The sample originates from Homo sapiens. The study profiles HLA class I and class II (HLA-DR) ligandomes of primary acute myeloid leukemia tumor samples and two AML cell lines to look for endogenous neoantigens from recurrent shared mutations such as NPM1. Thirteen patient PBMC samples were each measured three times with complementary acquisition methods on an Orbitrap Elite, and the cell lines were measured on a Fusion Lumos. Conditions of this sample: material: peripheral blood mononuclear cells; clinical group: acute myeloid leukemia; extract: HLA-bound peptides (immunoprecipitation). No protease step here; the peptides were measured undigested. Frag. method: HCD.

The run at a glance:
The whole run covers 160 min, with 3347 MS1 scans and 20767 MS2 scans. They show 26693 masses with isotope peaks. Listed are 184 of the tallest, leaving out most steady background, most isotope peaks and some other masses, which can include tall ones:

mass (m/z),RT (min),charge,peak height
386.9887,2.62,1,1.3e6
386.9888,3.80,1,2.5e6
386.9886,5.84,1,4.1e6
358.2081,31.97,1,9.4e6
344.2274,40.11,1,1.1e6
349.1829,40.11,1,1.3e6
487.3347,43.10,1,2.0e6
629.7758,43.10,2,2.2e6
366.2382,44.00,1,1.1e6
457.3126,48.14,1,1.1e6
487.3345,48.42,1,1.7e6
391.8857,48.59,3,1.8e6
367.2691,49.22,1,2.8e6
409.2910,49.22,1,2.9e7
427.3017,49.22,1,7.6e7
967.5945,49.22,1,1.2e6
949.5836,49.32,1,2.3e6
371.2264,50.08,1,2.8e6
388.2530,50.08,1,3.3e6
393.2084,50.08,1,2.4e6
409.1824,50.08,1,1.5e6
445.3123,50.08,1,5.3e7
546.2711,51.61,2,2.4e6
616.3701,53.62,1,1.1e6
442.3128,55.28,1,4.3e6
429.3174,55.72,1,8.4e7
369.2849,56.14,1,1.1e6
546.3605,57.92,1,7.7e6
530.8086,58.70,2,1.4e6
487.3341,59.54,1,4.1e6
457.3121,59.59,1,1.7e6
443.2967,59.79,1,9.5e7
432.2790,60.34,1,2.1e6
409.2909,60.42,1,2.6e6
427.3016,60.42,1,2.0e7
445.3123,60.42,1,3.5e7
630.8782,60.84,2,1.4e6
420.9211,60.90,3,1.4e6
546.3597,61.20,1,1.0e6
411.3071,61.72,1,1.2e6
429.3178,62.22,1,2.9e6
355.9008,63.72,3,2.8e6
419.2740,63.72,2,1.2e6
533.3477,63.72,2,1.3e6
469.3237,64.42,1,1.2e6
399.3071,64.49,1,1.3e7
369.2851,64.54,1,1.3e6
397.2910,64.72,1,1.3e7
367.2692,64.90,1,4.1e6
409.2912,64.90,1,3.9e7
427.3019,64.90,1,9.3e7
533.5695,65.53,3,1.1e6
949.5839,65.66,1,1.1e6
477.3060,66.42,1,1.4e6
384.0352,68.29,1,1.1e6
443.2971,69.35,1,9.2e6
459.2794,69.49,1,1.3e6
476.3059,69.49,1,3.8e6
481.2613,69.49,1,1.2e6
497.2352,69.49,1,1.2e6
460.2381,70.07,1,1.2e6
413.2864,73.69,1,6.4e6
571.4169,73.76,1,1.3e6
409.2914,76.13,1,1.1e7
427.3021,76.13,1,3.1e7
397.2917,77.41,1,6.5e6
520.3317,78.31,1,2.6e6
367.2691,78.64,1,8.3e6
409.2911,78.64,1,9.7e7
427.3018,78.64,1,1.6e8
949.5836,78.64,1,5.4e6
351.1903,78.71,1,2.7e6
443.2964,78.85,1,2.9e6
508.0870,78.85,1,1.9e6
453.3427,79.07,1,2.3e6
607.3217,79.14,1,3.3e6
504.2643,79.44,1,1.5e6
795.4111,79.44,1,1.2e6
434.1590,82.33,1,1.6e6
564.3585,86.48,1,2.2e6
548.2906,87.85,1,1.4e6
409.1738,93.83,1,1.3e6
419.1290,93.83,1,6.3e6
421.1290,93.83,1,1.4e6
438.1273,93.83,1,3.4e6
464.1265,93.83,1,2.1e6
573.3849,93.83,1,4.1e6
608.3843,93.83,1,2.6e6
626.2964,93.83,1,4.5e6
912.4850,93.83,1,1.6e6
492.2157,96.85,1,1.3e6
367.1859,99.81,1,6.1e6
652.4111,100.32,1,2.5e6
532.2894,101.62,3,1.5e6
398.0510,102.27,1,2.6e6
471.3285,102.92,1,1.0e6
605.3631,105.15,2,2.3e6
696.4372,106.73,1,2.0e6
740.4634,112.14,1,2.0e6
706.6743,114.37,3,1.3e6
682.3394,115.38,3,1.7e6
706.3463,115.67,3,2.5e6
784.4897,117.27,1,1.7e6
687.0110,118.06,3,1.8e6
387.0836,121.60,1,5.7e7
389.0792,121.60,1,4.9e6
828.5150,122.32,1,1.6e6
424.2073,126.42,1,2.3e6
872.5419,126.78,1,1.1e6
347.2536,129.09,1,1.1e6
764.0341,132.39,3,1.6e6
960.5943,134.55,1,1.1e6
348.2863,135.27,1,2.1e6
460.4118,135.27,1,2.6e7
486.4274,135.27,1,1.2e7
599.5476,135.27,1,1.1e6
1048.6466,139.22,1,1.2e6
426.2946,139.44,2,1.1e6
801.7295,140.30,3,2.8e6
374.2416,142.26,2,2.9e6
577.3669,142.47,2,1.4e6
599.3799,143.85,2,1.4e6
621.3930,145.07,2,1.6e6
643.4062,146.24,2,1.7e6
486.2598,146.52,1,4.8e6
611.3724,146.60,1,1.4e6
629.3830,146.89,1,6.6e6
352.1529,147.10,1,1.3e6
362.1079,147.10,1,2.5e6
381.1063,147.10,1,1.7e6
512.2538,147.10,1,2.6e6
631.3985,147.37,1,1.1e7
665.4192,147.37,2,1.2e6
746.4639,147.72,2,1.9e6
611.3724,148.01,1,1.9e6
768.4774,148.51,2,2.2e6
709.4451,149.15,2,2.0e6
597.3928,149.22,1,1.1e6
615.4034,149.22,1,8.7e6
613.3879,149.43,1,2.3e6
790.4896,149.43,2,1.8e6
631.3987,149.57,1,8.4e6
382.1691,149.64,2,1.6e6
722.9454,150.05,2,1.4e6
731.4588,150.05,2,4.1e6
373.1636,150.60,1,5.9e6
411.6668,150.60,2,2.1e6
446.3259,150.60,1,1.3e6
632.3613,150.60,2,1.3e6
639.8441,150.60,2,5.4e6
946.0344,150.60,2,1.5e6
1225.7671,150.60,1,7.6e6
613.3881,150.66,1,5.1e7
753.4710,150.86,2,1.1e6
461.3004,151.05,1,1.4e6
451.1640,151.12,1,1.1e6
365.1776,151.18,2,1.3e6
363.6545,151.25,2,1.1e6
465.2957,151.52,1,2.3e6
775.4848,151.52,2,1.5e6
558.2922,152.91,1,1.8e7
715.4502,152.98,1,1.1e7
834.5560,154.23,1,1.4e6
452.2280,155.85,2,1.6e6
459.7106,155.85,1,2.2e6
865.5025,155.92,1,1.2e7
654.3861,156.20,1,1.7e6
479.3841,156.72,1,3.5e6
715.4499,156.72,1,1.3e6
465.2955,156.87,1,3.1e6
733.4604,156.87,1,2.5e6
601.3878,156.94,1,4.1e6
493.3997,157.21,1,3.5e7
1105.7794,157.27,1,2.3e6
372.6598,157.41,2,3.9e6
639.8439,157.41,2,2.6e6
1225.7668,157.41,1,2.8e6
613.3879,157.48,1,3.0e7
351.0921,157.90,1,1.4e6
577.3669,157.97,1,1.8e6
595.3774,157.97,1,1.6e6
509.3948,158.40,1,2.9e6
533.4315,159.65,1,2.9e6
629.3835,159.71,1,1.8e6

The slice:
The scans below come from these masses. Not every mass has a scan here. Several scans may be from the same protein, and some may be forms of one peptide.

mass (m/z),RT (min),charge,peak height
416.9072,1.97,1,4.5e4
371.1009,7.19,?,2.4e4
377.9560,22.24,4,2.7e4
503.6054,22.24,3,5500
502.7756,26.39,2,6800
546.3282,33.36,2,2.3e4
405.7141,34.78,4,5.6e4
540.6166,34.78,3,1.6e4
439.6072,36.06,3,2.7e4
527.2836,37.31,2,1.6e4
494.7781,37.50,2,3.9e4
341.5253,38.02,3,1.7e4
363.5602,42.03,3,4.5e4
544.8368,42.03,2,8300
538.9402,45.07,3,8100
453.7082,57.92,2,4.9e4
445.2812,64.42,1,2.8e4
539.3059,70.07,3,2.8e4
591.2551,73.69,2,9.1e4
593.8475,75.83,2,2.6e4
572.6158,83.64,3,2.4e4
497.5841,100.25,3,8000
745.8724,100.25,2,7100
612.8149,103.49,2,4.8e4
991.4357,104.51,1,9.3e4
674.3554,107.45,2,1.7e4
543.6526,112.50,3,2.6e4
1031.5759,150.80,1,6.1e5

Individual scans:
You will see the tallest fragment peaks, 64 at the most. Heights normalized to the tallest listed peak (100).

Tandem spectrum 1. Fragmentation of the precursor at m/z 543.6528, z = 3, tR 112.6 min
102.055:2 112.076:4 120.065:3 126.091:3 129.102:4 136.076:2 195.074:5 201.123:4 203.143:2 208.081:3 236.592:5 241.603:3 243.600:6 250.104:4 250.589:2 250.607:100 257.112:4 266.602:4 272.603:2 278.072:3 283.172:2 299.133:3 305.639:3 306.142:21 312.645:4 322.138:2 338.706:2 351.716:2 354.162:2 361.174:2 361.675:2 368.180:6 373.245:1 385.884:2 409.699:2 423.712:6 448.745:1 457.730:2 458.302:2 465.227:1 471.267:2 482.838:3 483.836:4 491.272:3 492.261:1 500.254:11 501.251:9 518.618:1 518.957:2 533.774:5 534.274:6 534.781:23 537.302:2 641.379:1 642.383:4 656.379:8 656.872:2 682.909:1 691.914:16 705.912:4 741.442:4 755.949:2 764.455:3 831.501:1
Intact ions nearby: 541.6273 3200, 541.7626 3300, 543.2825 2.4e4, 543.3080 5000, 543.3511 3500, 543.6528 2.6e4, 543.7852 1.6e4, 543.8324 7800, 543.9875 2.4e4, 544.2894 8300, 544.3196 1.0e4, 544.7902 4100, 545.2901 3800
Peptide: TGNVSIRGRILSGVVT
Confidence: 90%
From: Small ribosomal subunit protein uS17 (RPS11, P62280)
What each peak is: 102.06 y1-H2O, 120.07 y1, 201.12 y2-H2O, 471.27 b9++, 656.38 b13++, 705.91 b14++, 764.46 y15++

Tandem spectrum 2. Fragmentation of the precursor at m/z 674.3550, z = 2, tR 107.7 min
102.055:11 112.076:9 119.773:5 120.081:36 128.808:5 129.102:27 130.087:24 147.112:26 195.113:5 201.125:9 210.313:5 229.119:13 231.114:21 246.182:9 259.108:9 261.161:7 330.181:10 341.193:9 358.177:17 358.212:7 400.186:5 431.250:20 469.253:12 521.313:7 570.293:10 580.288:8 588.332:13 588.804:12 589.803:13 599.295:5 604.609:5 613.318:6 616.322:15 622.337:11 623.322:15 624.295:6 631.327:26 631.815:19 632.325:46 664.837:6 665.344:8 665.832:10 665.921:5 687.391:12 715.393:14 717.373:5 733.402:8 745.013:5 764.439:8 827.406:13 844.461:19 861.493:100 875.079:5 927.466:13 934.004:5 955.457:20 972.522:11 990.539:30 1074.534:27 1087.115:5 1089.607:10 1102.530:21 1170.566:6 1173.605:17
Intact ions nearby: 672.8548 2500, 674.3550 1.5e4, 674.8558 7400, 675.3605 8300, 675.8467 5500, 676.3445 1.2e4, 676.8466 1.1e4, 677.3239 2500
Peptide: [Gln->pyro-Glu]-QFVEPSRQFVK
Confidence: 99%
From: Protein transport protein Sec61 subunit gamma (SEC61G, P60059)
What each peak is: 102.06 immonium E, 120.08 immonium F, 129.10 y1-H2O, 130.09 y1-NH3, 147.11 y1, 201.13 int VE-CO, 229.12 int VE, 231.11 a2, 246.18 y2, 259.11 b2, 330.18 a3, 341.19 int PSR, 358.18 b3, 431.25 y7++, 469.25 int PSRQ, 521.31 y4, 616.32 int PSRQF, 665.34 p-H2O++, 715.39 int PSRQFV, 764.44 y6, 827.41 b7, 844.46 y7-NH3, 861.49 y7, 927.47 a8, 955.46 b8, 972.52 y8-H2O, 990.54 y8, 1074.53 a9, 1089.61 y9, 1102.53 b9

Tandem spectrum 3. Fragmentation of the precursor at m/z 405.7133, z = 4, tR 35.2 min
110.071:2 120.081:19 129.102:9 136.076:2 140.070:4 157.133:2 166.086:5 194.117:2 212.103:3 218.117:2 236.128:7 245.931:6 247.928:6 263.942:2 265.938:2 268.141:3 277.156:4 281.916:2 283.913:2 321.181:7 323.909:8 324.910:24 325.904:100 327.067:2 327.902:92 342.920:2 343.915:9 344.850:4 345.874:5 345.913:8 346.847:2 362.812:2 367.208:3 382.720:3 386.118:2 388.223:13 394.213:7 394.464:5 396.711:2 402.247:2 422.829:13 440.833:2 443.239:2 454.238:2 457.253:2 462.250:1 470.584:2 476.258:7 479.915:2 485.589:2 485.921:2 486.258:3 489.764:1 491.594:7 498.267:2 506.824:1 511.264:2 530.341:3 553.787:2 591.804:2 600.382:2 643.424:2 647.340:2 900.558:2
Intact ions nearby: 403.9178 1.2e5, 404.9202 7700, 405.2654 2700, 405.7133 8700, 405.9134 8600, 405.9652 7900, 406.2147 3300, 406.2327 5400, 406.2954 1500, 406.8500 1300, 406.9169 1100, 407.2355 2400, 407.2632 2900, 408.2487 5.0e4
Peptide: [Gln->pyro-Glu]-QRVSGNTSRRGKSGF
Confidence: 90%
From: Heterogeneous nuclear ribonucleoproteins C1/C2 (HNRNPC, P07910)
What each peak is: 120.08 immonium F, 166.09 y1, 268.14 b2, 367.21 b3, 454.24 b4, 485.59 b14+++, 485.92 b14+++ 13C, 486.26 b14+++ 13C2, 489.76 y9-NH3++, 498.27 y9++, 511.26 b5, 591.80 b11++, 647.34 b12-NH3++

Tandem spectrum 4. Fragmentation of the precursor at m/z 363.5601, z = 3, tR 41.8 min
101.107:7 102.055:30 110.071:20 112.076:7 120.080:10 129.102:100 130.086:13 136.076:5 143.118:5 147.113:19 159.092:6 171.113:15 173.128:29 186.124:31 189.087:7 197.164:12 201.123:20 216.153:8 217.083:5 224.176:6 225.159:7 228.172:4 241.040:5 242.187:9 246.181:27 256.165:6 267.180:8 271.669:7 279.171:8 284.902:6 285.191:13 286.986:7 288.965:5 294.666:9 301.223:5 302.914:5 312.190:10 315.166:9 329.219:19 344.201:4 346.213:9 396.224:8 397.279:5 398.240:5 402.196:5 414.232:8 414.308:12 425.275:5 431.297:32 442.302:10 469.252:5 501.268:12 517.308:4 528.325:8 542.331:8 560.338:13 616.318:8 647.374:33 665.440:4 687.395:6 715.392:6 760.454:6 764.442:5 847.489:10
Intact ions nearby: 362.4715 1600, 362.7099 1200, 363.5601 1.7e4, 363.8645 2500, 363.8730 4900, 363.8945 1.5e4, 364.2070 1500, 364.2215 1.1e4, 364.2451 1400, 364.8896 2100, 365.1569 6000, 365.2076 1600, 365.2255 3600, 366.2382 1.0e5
Peptide: KLSLSEGKVK
Confidence: 99%
From: Cytokine-like nuclear factor N-PAC (GLYR1, Q49A26)
What each peak is: 101.11 a1, 102.06 immonium E, 129.10 y1-H2O, 130.09 y1-NH3, 147.11 y1, 216.15 y4++, 224.18 b2-H2O, 225.16 b2-NH3, 228.17 y2-H2O, 242.19 b2, 246.18 y2, 256.17 b5-H2O++, 271.67 y5-H2O++, 285.19 int GKV, 301.22 a3, 312.19 b3-NH3, 315.17 int EGK, 329.22 b3, 402.20 int SEGK, 414.23 int EGKV, 414.31 a4, 425.28 b4-NH3, 431.30 y4, 442.30 b4, 542.33 y5-H2O, 560.34 y5, 647.37 y6, 715.39 b7, 760.45 y7, 847.49 y8

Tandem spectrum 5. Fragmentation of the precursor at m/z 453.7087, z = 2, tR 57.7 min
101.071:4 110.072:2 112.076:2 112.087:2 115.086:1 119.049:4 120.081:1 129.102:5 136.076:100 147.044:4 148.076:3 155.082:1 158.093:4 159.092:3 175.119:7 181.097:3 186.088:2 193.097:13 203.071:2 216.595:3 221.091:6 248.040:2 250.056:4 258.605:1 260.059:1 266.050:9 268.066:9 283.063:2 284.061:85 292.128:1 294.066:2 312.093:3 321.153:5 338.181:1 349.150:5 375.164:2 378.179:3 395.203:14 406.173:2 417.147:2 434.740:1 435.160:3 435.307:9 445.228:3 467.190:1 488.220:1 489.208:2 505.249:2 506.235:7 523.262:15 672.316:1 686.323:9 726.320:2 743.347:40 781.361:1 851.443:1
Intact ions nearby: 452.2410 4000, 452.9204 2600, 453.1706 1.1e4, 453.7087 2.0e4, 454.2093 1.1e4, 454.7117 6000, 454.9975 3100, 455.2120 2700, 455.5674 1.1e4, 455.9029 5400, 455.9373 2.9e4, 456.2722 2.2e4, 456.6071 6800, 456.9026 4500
Peptide: no peptide assigned

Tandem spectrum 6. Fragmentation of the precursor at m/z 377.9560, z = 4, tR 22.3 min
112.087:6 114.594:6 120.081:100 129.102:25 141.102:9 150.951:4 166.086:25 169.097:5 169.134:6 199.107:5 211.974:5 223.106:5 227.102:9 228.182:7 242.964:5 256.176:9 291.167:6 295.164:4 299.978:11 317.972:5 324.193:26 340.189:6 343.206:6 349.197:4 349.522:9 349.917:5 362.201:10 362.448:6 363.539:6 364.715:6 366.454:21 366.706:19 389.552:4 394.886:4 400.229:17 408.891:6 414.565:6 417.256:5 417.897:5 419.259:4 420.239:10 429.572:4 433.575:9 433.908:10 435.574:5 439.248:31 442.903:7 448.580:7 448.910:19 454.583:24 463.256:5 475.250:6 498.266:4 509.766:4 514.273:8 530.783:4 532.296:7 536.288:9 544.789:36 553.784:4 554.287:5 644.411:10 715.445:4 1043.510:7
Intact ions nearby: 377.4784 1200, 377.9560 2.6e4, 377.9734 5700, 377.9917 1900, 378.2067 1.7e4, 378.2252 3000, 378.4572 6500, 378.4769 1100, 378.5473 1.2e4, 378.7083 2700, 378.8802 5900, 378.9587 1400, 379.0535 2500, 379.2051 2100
Relative to scan 3, this peptide measures about 111.03 Da lighter. Recurring here: scan 3's y1 and y9++. Moved by the same mass, divided by the ion's charge: scan 3's b3 to 256.18 (b2 here), b4 to 343.21 (b3 here), b5 to 400.23 (b4 here), b11++ to 536.29 (b10++ here), b14+++ to 448.58 (b13+++ here).
Peptide: RVSGNTSRRGKSGF
Confidence: 99%
From: Heterogeneous nuclear ribonucleoproteins C1/C2 (HNRNPC, P07910)
What each peak is: 112.09 immonium R-NH3, 120.08 b2-NH3++, 166.09 y1, 223.11 y2, 228.18 a2, 256.18 b2, 343.21 b3, 400.23 b4, 429.57 b12+++, 448.58 b13+++, 498.27 y9++, 514.27 b5, 536.29 b10++

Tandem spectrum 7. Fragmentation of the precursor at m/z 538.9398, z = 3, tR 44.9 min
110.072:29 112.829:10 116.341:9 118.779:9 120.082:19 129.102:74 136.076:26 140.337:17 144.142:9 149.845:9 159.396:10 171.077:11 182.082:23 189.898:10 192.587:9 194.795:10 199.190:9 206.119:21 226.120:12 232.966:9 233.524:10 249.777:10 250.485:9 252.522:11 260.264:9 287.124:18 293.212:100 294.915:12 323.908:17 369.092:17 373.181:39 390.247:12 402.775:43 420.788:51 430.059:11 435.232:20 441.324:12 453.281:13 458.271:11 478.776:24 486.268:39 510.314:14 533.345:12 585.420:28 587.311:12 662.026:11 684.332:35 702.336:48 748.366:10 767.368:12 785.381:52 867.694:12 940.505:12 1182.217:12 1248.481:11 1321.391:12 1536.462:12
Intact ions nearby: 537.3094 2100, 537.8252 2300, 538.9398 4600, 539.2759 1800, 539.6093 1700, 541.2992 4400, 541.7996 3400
Peptide: RDTITDKTARTSSY
Confidence: 99%
From: Histone-lysine N-methyltransferase NSD2 (NSD2, O96028)
What each peak is: 136.08 immonium Y, 182.08 y1, 373.18 b3, 458.27 a4, 486.27 b4, 587.31 b5, 684.33 y6, 702.34 b6, 767.37 y7-H2O, 785.38 y7

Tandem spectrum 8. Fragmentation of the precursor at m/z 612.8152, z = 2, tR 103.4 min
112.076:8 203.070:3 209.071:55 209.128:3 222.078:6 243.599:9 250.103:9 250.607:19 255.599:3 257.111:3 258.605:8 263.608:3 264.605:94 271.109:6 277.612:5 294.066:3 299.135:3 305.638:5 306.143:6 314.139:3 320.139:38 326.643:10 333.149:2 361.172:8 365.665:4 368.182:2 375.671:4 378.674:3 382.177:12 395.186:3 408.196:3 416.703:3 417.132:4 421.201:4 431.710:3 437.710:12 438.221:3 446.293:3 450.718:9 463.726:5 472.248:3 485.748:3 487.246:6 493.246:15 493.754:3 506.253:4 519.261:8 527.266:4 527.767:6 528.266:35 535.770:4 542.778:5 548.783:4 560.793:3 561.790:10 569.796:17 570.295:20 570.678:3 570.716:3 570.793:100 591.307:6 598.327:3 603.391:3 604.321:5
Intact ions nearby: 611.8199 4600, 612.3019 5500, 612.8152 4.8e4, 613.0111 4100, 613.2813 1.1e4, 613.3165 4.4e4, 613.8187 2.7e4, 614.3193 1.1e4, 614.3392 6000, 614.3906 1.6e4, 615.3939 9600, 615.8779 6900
Peptide: no peptide assigned

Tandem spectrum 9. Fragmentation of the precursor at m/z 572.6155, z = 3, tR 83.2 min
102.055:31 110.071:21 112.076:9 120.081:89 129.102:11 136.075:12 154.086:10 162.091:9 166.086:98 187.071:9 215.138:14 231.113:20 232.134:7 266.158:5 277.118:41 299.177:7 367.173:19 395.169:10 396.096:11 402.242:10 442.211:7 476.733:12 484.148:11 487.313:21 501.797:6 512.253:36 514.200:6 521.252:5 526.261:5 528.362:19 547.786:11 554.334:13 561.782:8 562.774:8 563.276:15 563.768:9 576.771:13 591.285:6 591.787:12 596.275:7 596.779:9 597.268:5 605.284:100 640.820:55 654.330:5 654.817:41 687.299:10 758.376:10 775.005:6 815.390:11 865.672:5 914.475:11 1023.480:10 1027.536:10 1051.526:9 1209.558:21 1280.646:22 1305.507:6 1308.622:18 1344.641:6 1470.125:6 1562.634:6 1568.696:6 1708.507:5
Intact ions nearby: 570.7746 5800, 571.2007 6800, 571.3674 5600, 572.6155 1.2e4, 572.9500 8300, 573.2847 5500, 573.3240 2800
Peptide: ADAHKERTNEGVIEF
Confidence: 99%
From: Serine/arginine-rich splicing factor 6 (SRSF6, Q13247)
What each peak is: 102.06 immonium E, 110.07 immonium H, 120.08 immonium F, 166.09 y1, 187.07 b2, 266.16 int HK, 277.12 y2-H2O, 367.17 a4, 395.17 b4, 512.25 b9++, 576.77 b10++, 596.28 b11-H2O++, 596.78 b11-H2O++ 13C, 605.28 b11++, 654.82 b12++, 1209.56 b11, 1308.62 b12

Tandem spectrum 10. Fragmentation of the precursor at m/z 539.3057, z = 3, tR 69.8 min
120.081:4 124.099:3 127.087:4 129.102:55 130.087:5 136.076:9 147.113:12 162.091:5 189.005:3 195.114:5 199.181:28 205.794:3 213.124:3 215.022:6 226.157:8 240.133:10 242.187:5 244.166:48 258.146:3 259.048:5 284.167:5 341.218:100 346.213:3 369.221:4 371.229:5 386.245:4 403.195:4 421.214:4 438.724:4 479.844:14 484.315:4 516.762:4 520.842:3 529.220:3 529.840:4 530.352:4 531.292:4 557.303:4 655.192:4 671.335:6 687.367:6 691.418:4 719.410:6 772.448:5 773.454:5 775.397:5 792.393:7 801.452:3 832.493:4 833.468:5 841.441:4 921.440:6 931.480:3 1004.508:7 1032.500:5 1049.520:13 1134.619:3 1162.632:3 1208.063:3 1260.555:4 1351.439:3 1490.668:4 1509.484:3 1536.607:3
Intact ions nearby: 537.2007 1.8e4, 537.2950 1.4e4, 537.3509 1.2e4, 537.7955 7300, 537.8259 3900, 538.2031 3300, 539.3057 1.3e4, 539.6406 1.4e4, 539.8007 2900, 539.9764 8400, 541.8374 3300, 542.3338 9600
Peptide: LLKEKYGINTDPPK
Confidence: 99%
From: Splicing factor 3B subunit 6 (SF3B6, Q9Y3B4)
What each peak is: 129.10 y1-H2O, 130.09 y1-NH3, 136.08 immonium Y, 147.11 y1, 195.11 int PP, 199.18 a2, 226.16 y2-H2O, 240.13 int KE-H2O, 242.19 int LK, 244.17 y2, 258.15 int KE, 341.22 y3, 371.23 int LKE, 484.32 b4, 671.34 y6, 832.49 b7, 841.44 y8, 1004.51 y9

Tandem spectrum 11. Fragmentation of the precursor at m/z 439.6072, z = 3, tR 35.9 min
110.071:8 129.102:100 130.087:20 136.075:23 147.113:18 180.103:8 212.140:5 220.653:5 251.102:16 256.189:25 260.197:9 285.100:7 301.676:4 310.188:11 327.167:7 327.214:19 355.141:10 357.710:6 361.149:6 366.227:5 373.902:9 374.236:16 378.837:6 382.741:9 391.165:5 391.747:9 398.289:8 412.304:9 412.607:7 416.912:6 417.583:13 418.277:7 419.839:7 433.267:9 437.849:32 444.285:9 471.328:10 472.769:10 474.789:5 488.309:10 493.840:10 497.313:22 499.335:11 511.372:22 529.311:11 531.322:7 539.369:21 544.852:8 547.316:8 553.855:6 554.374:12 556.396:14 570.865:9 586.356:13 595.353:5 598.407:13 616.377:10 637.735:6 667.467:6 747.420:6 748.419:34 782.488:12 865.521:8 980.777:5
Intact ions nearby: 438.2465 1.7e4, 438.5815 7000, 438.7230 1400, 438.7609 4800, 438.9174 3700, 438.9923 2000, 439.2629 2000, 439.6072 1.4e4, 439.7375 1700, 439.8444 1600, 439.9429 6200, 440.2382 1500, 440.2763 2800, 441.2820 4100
Peptide: LGRLVKDM[Oxidation]KIK
Confidence: 99%
From: Small ribosomal subunit protein uS5 (RPS2, P15880)
What each peak is: 129.10 y1-H2O, 130.09 y1-NH3, 147.11 y1, 212.14 b4-NH3++, 220.65 b4++, 260.20 y2, 310.19 b3-NH3, 327.21 b3, 382.74 b7-H2O++, 391.75 b7++, 418.28 p-CH4SO+++, 471.33 y4-CH4SO, 511.37 a5, 529.31 b9++, 539.37 b5, 586.36 y5-CH4SO, 667.47 b6, 782.49 b7, 865.52 b8-CH4SO

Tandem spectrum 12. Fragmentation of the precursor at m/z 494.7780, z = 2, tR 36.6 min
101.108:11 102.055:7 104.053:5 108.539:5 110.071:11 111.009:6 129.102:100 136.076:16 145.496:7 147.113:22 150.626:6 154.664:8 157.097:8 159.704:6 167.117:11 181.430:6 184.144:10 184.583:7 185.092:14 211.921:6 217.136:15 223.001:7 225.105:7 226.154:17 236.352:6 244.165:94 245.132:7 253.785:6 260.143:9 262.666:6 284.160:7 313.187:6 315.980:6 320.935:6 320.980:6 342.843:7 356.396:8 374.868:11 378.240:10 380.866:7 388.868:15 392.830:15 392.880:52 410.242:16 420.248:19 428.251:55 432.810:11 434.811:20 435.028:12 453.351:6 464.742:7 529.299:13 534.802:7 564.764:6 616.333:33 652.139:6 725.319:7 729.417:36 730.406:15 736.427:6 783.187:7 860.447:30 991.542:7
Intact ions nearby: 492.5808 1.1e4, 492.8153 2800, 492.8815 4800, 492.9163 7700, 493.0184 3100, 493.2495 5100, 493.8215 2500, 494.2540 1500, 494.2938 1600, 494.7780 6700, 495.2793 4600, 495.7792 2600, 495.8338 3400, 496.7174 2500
Peptide: KMISTPSPK
Confidence: 99%
From: Nuclear cap-binding protein subunit 3 (NCBP3, Q53F19)
What each peak is: 101.11 a1, 104.05 immonium M, 129.10 y1-H2O, 147.11 y1, 226.15 y2-H2O, 244.17 y2, 260.14 b2, 313.19 y3-H2O, 410.24 y4-H2O, 428.25 y4, 529.30 y5, 616.33 y6, 729.42 y7

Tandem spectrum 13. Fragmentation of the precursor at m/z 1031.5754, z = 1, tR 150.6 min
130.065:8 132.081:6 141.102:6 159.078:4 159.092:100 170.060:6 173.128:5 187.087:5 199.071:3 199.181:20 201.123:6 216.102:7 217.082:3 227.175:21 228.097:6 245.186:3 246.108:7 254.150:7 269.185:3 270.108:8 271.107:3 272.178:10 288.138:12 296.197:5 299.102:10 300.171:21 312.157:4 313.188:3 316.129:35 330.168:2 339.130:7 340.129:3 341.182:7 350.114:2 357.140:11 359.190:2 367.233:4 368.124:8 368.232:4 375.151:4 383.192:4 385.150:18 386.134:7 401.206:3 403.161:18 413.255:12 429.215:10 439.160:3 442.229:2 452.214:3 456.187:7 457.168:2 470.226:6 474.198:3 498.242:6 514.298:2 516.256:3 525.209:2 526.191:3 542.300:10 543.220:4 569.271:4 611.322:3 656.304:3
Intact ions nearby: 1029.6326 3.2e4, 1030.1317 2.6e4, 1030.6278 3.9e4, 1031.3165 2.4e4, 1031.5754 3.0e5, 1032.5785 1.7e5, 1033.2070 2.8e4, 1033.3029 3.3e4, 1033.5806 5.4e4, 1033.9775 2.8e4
Peptide: ILWESASLL
Confidence: 95%
From: Complement C3 (C3, Q2UVX4, Bos taurus), a common contaminant
What each peak is: 159.09 immonium W, 199.18 a2, 227.18 b2, 228.10 int SAS-H2O, 245.19 y2, 246.11 int SAS, 359.19 int SASL, 375.15 int ESAS, 385.15 int WES-H2O, 403.16 int WES, 413.26 b3, 429.22 int LWE, 474.20 int WESA, 542.30 b4, 611.32 b5-H2O

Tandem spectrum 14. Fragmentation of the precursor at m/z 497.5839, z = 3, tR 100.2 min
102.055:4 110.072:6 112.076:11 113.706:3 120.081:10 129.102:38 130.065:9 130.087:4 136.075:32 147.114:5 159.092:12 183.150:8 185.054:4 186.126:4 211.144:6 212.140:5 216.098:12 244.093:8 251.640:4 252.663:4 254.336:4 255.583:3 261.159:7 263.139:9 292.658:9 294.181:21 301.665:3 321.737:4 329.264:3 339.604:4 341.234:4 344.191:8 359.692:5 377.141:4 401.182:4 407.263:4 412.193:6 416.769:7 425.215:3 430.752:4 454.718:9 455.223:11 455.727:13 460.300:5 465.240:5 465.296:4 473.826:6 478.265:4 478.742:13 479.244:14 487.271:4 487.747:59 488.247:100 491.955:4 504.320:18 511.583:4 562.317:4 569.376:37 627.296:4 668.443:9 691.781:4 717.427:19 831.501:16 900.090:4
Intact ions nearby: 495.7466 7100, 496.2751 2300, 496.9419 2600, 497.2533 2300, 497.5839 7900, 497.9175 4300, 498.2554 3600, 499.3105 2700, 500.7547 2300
Peptide: KSQWNNDNPLFK
Confidence: 90%
From: Integrin beta-2 (ITGB2, P05107)
What each peak is: 120.08 immonium F, 129.10 y1-H2O, 130.09 y1-NH3, 147.11 y1, 159.09 immonium W, 252.66 y4++, 294.18 y2, 344.19 b3, 407.26 y3, 504.32 y4, 627.30 b5-NH3

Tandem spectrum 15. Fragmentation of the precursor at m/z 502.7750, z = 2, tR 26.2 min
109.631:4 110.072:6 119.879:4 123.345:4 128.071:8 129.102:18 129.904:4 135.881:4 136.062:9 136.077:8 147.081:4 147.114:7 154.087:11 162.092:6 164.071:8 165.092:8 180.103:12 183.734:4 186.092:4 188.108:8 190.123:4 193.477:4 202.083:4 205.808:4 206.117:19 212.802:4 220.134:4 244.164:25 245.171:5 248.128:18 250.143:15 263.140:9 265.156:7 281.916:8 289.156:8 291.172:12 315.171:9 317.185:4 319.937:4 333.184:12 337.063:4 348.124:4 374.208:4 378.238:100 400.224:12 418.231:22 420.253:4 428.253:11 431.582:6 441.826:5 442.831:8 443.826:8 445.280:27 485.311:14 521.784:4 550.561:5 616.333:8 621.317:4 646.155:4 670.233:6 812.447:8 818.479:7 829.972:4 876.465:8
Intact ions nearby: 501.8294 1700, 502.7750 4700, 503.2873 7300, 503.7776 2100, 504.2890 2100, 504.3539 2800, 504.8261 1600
Relative to scan 12, the neutral mass is about 15.99 Da heavier. Recurring here: that scan's y1, y2, y4 and y6.
Peptide: KM[Oxidation]ISTPSPK
Confidence: 99%
From: Nuclear cap-binding protein subunit 3 (NCBP3, Q53F19)
What each peak is: 129.10 y1-H2O, 147.11 y1, 206.12 y4-NH3++, 244.16 y2, 265.16 y5++, 289.16 b5++, 428.25 y4, 616.33 y6

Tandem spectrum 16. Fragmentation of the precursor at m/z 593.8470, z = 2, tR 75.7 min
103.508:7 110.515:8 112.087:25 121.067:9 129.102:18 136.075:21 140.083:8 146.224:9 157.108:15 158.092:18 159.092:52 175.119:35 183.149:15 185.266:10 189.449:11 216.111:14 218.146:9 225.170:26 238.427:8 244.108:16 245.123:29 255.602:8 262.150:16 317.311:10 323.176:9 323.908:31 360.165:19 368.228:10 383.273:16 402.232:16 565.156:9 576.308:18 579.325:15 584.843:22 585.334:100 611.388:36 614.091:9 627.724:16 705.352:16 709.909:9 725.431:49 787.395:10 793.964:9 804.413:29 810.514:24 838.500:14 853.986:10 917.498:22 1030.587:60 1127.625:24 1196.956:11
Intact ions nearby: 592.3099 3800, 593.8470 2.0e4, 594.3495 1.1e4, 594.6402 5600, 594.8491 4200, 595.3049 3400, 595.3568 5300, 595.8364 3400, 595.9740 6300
Peptide: RLIVENLSSR
Confidence: 99%
From: Serine/arginine-rich splicing factor 6 (SRSF6, Q13247) (or a close relative)
What each peak is: 112.09 immonium R-NH3, 157.11 y1-H2O, 158.09 y1-NH3, 175.12 y1, 245.12 y2-NH3, 262.15 y2, 383.27 b3, 576.31 y5, 584.84 p-H2O++, 585.33 p-NH3++, 611.39 b5, 705.35 y6, 725.43 b6, 787.40 y7-NH3, 804.41 y7, 810.51 a7, 838.50 b7, 917.50 y8, 1030.59 y9

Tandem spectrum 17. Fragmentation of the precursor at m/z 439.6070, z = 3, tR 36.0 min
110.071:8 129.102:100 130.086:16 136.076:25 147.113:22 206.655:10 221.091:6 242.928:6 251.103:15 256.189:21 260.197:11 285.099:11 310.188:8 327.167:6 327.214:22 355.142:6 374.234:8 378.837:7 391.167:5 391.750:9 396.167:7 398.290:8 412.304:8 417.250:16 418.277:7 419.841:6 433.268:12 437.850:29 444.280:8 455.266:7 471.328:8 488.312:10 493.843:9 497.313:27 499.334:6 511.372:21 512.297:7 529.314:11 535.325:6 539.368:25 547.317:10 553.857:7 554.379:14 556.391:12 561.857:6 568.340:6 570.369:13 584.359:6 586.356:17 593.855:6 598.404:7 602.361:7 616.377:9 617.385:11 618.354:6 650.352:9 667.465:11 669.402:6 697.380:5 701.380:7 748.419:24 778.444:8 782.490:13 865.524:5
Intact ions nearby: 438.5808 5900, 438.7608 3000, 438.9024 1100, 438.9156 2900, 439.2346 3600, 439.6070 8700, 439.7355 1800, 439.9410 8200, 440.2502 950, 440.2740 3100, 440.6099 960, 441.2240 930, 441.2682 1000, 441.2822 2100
The same precursor as scan 11 and at about the same time. Shared peaks include that scan's b3, b5, b6, b7, b7++, b9++, y1 and y2.
Peptide: LGRLVKDM[Oxidation]KIK
Confidence: 99%
From: Small ribosomal subunit protein uS5 (RPS2, P15880)
What each peak is: 129.10 y1-H2O, 130.09 y1-NH3, 147.11 y1, 260.20 y2, 310.19 b3-NH3, 327.21 b3, 391.17 int KDM[Oxidation], 391.75 b7++, 418.28 p-CH4SO+++, 471.33 y4-CH4SO, 511.37 a5, 529.31 b9++, 535.33 y4, 539.37 b5, 570.37 y10-CH4SO++, 586.36 y5-CH4SO, 593.86 y10-NH3++, 602.36 y10++, 650.35 y5, 667.47 b6, 778.44 y6, 782.49 b7, 865.52 b8-CH4SO

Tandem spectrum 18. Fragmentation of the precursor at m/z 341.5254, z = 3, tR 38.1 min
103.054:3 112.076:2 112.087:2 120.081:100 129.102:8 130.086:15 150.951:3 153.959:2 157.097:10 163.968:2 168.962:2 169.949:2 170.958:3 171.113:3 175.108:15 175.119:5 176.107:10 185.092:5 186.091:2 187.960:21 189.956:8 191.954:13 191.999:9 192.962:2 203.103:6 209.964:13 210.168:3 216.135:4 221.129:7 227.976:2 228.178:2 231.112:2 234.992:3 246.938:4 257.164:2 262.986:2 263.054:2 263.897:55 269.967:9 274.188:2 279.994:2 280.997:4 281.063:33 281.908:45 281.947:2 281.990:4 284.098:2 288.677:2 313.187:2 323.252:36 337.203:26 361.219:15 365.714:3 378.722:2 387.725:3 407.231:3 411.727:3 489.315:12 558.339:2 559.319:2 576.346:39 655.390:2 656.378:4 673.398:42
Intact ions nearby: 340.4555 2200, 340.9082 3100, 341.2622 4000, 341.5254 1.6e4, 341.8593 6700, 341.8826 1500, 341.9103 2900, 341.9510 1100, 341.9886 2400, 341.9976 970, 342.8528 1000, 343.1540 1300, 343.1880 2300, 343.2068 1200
Peptide: FTTPSKSVR
Confidence: 99%
From: Ribosomal L1 domain-containing protein 1 (RSL1D1, O76021)
What each peak is: 112.09 immonium R-NH3, 120.08 immonium F, 157.10 int PS-CO, 175.11 int TT-CO, 175.12 y1, 185.09 int PS, 203.10 int TT, 216.14 int SK, 221.13 a2, 231.11 b2-H2O, 257.16 y2-NH3, 274.19 y2, 288.68 y5++, 313.19 int PSK, 337.20 y6++, 361.22 y3, 378.72 y7-H2O++, 387.73 y7++, 489.32 y4, 558.34 y5-H2O, 559.32 y5-NH3, 576.35 y5, 655.39 y6-H2O, 656.38 y6-NH3, 673.40 y6

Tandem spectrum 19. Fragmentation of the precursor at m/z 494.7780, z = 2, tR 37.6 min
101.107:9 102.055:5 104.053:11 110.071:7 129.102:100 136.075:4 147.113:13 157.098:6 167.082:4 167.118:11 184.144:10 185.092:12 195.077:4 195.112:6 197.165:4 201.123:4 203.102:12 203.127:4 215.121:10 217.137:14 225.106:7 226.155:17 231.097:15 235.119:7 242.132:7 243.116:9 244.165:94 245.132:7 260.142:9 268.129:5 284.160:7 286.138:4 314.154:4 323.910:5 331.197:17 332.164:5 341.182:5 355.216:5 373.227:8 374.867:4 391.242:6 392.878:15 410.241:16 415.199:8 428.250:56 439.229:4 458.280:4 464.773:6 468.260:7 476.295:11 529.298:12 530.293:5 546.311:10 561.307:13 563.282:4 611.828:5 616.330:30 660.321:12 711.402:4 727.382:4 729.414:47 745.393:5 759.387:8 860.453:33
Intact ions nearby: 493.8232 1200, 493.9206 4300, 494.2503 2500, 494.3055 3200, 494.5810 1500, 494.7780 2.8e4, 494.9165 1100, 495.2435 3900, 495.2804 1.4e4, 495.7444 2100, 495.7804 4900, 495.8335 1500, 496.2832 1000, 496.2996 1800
The same precursor as scan 12. Recurring here: that scan's b2, y1, y2, y4, y5, y6 and y7.
Peptide: KMISTPSPK
Confidence: 99%
From: Nuclear cap-binding protein subunit 3 (NCBP3, Q53F19)
What each peak is: 101.11 a1, 104.05 immonium M, 129.10 y1-H2O, 147.11 y1, 157.10 int PS-CO, 167.08 int PS-H2O, 185.09 int PS, 201.12 int IS, 217.14 int MI-CO, 226.16 y2-H2O, 242.13 b2-H2O, 243.12 b2-NH3, 244.17 y2, 245.13 int MI, 260.14 b2, 268.13 int STP-H2O, 286.14 int STP, 314.15 int MIS-H2O, 331.20 y3, 332.16 int MIS, 355.22 b3-H2O, 373.23 b3, 410.24 y4-H2O, 428.25 y4, 529.30 y5, 561.31 b5, 616.33 y6, 711.40 y7-H2O, 727.38 b7-H2O, 729.41 y7, 745.39 b7, 860.45 y8

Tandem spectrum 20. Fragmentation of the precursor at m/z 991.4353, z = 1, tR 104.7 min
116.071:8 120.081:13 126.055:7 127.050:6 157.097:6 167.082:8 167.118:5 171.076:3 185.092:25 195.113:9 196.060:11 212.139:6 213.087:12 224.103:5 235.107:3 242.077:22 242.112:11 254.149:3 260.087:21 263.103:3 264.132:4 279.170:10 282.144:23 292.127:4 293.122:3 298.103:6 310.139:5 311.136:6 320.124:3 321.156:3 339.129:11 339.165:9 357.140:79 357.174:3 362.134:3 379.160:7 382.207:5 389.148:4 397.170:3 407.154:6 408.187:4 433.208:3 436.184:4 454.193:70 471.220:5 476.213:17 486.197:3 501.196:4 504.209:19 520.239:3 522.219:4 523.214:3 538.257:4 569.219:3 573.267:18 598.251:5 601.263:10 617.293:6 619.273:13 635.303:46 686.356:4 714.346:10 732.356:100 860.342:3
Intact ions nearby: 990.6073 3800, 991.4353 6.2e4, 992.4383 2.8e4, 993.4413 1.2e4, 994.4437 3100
Peptide: [Gln->pyro-Glu]-QTPGSSGDFI
Confidence: 95%
From: Oncoprotein-induced transcript 3 protein (OIT3, Q8WWZ8)
What each peak is: 120.08 immonium F, 185.09 a2, 213.09 b2, 242.08 int SGD-H2O, 260.09 int SGD, 279.17 y2, 282.14 a3, 310.14 b3, 320.12 int GDF, 407.15 int SGDF, 433.21 y4-H2O, 436.18 b5-H2O, 454.19 b5, 501.20 int PGSSGD, 520.24 y5-H2O, 523.21 b6-H2O, 538.26 y5, 598.25 b7, 860.34 b9
Looks chimeric with: PSGDPFLDGS, 1+, precursor 991.44. Ions: 242.11 b3, 357.14 b4, 601.26 b6, 635.30 y6, 714.35 b7

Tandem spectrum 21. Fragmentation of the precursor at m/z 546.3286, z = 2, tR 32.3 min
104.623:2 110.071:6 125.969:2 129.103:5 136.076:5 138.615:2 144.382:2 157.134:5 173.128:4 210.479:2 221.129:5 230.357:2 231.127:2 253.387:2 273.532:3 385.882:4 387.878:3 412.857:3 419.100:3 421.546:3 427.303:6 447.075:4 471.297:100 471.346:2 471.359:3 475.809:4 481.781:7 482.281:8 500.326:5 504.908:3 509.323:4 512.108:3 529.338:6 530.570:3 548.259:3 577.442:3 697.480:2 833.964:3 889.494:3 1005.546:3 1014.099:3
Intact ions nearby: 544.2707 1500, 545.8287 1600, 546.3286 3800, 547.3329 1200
Peptide: unidentified

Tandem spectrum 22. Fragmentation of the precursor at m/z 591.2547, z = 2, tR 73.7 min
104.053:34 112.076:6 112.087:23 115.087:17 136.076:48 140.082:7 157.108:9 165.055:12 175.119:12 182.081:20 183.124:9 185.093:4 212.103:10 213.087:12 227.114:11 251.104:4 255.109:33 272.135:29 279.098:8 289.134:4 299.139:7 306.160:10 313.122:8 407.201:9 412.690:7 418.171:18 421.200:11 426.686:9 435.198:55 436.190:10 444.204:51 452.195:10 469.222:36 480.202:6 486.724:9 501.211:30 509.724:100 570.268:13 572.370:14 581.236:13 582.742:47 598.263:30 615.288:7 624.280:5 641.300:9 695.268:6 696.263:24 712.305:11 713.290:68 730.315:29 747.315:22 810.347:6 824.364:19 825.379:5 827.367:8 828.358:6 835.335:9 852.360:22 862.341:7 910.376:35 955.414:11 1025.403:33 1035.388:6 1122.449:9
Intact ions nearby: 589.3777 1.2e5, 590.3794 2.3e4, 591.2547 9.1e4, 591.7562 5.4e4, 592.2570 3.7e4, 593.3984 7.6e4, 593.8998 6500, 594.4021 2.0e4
Peptide: RDYYDRMY
Confidence: 99%
From: Heterogeneous nuclear ribonucleoproteins C1/C2 (HNRNPC, P07910)
What each peak is: 104.05 immonium M, 112.09 immonium R-NH3, 136.08 immonium Y, 182.08 y1, 251.10 int DY-CO, 255.11 b2-NH3, 272.14 b2, 279.10 int DY, 313.12 y2, 407.20 a3, 418.17 b3-NH3, 426.69 b6-NH3++, 435.20 b3, 452.20 y3-NH3, 469.22 y3, 570.27 a4, 581.24 b4-NH3, 582.74 p-NH3++, 598.26 b4, 696.26 b5-NH3, 713.29 b5, 747.32 y5, 852.36 b6-NH3, 910.38 y6, 1025.40 y7

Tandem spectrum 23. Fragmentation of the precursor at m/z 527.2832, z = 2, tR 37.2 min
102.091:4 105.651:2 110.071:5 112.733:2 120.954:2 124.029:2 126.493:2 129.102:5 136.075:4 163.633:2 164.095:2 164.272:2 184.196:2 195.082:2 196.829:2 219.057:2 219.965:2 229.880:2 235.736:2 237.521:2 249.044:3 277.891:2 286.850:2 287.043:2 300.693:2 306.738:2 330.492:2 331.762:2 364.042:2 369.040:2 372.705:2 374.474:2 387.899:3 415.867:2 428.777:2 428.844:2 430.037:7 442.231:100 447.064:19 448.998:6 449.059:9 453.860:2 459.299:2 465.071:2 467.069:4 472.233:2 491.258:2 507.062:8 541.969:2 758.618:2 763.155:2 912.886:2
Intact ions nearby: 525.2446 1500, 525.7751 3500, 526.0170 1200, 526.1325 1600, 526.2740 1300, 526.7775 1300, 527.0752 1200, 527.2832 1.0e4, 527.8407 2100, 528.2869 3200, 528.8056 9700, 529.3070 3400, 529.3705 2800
Peptide: no confident match

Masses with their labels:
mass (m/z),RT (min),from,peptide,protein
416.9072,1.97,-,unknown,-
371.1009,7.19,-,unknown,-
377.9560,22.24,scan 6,RVSGNTSRRGKSGF,HNRNPC
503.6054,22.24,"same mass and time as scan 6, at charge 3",RVSGNTSRRGKSGF,HNRNPC
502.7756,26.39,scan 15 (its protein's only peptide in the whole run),KM[Oxidation]ISTPSPK,NCBP3 (rests on one peptide)
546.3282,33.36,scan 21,unknown,-
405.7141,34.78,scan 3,[Gln->pyro-Glu]-QRVSGNTSRRGKSGF,HNRNPC
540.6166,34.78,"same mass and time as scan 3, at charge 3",[Gln->pyro-Glu]-QRVSGNTSRRGKSGF,HNRNPC
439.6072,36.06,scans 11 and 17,LGRLVKDM[Oxidation]KIK,RPS2
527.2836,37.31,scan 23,unknown,-
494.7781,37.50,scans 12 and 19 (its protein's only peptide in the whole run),KMISTPSPK,NCBP3 (rests on one peptide)
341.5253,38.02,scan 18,FTTPSKSVR,RSL1D1
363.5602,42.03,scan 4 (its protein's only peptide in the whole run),KLSLSEGKVK,GLYR1 (rests on one peptide)
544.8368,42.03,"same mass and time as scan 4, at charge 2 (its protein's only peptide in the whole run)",KLSLSEGKVK,GLYR1 (rests on one peptide)
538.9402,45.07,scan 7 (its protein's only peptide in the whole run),RDTITDKTARTSSY,NSD2 (rests on one peptide)
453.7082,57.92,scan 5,unknown,-
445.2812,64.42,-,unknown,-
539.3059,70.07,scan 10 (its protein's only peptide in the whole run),LLKEKYGINTDPPK,SF3B6 (rests on one peptide)
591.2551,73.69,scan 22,RDYYDRMY,HNRNPC
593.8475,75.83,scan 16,RLIVENLSSR,SRSF6 (or a close relative)
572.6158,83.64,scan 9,ADAHKERTNEGVIEF,SRSF6
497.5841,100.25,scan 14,KSQWNNDNPLFK,ITGB2
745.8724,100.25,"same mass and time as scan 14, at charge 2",KSQWNNDNPLFK,ITGB2
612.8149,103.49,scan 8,unknown,-
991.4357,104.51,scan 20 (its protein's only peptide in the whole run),[Gln->pyro-Glu]-QTPGSSGDFI,OIT3 (rests on one peptide)
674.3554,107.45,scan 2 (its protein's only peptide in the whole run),[Gln->pyro-Glu]-QFVEPSRQFVK,SEC61G (rests on one peptide)
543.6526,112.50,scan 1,TGNVSIRGRILSGVVT,RPS11
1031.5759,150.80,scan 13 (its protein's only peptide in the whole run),ILWESASLL,"C3 of Bos taurus, a contaminant (rests on one peptide)"

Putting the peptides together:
- Scans 3, 6 and 22: 3 peptides of Heterogeneous nuclear ribonucleoproteins C1/C2 (HNRNPC, P07910). These scans cover residues 130-137 and 159-173 of its 306 residues.
- Scans 9 and 16: 2 peptides of Serine/arginine-rich splicing factor 6 (SRSF6, Q13247). These scans cover residues 111-120 and 139-153 of its 344 residues. 1 of the peptides could also come from a close relative.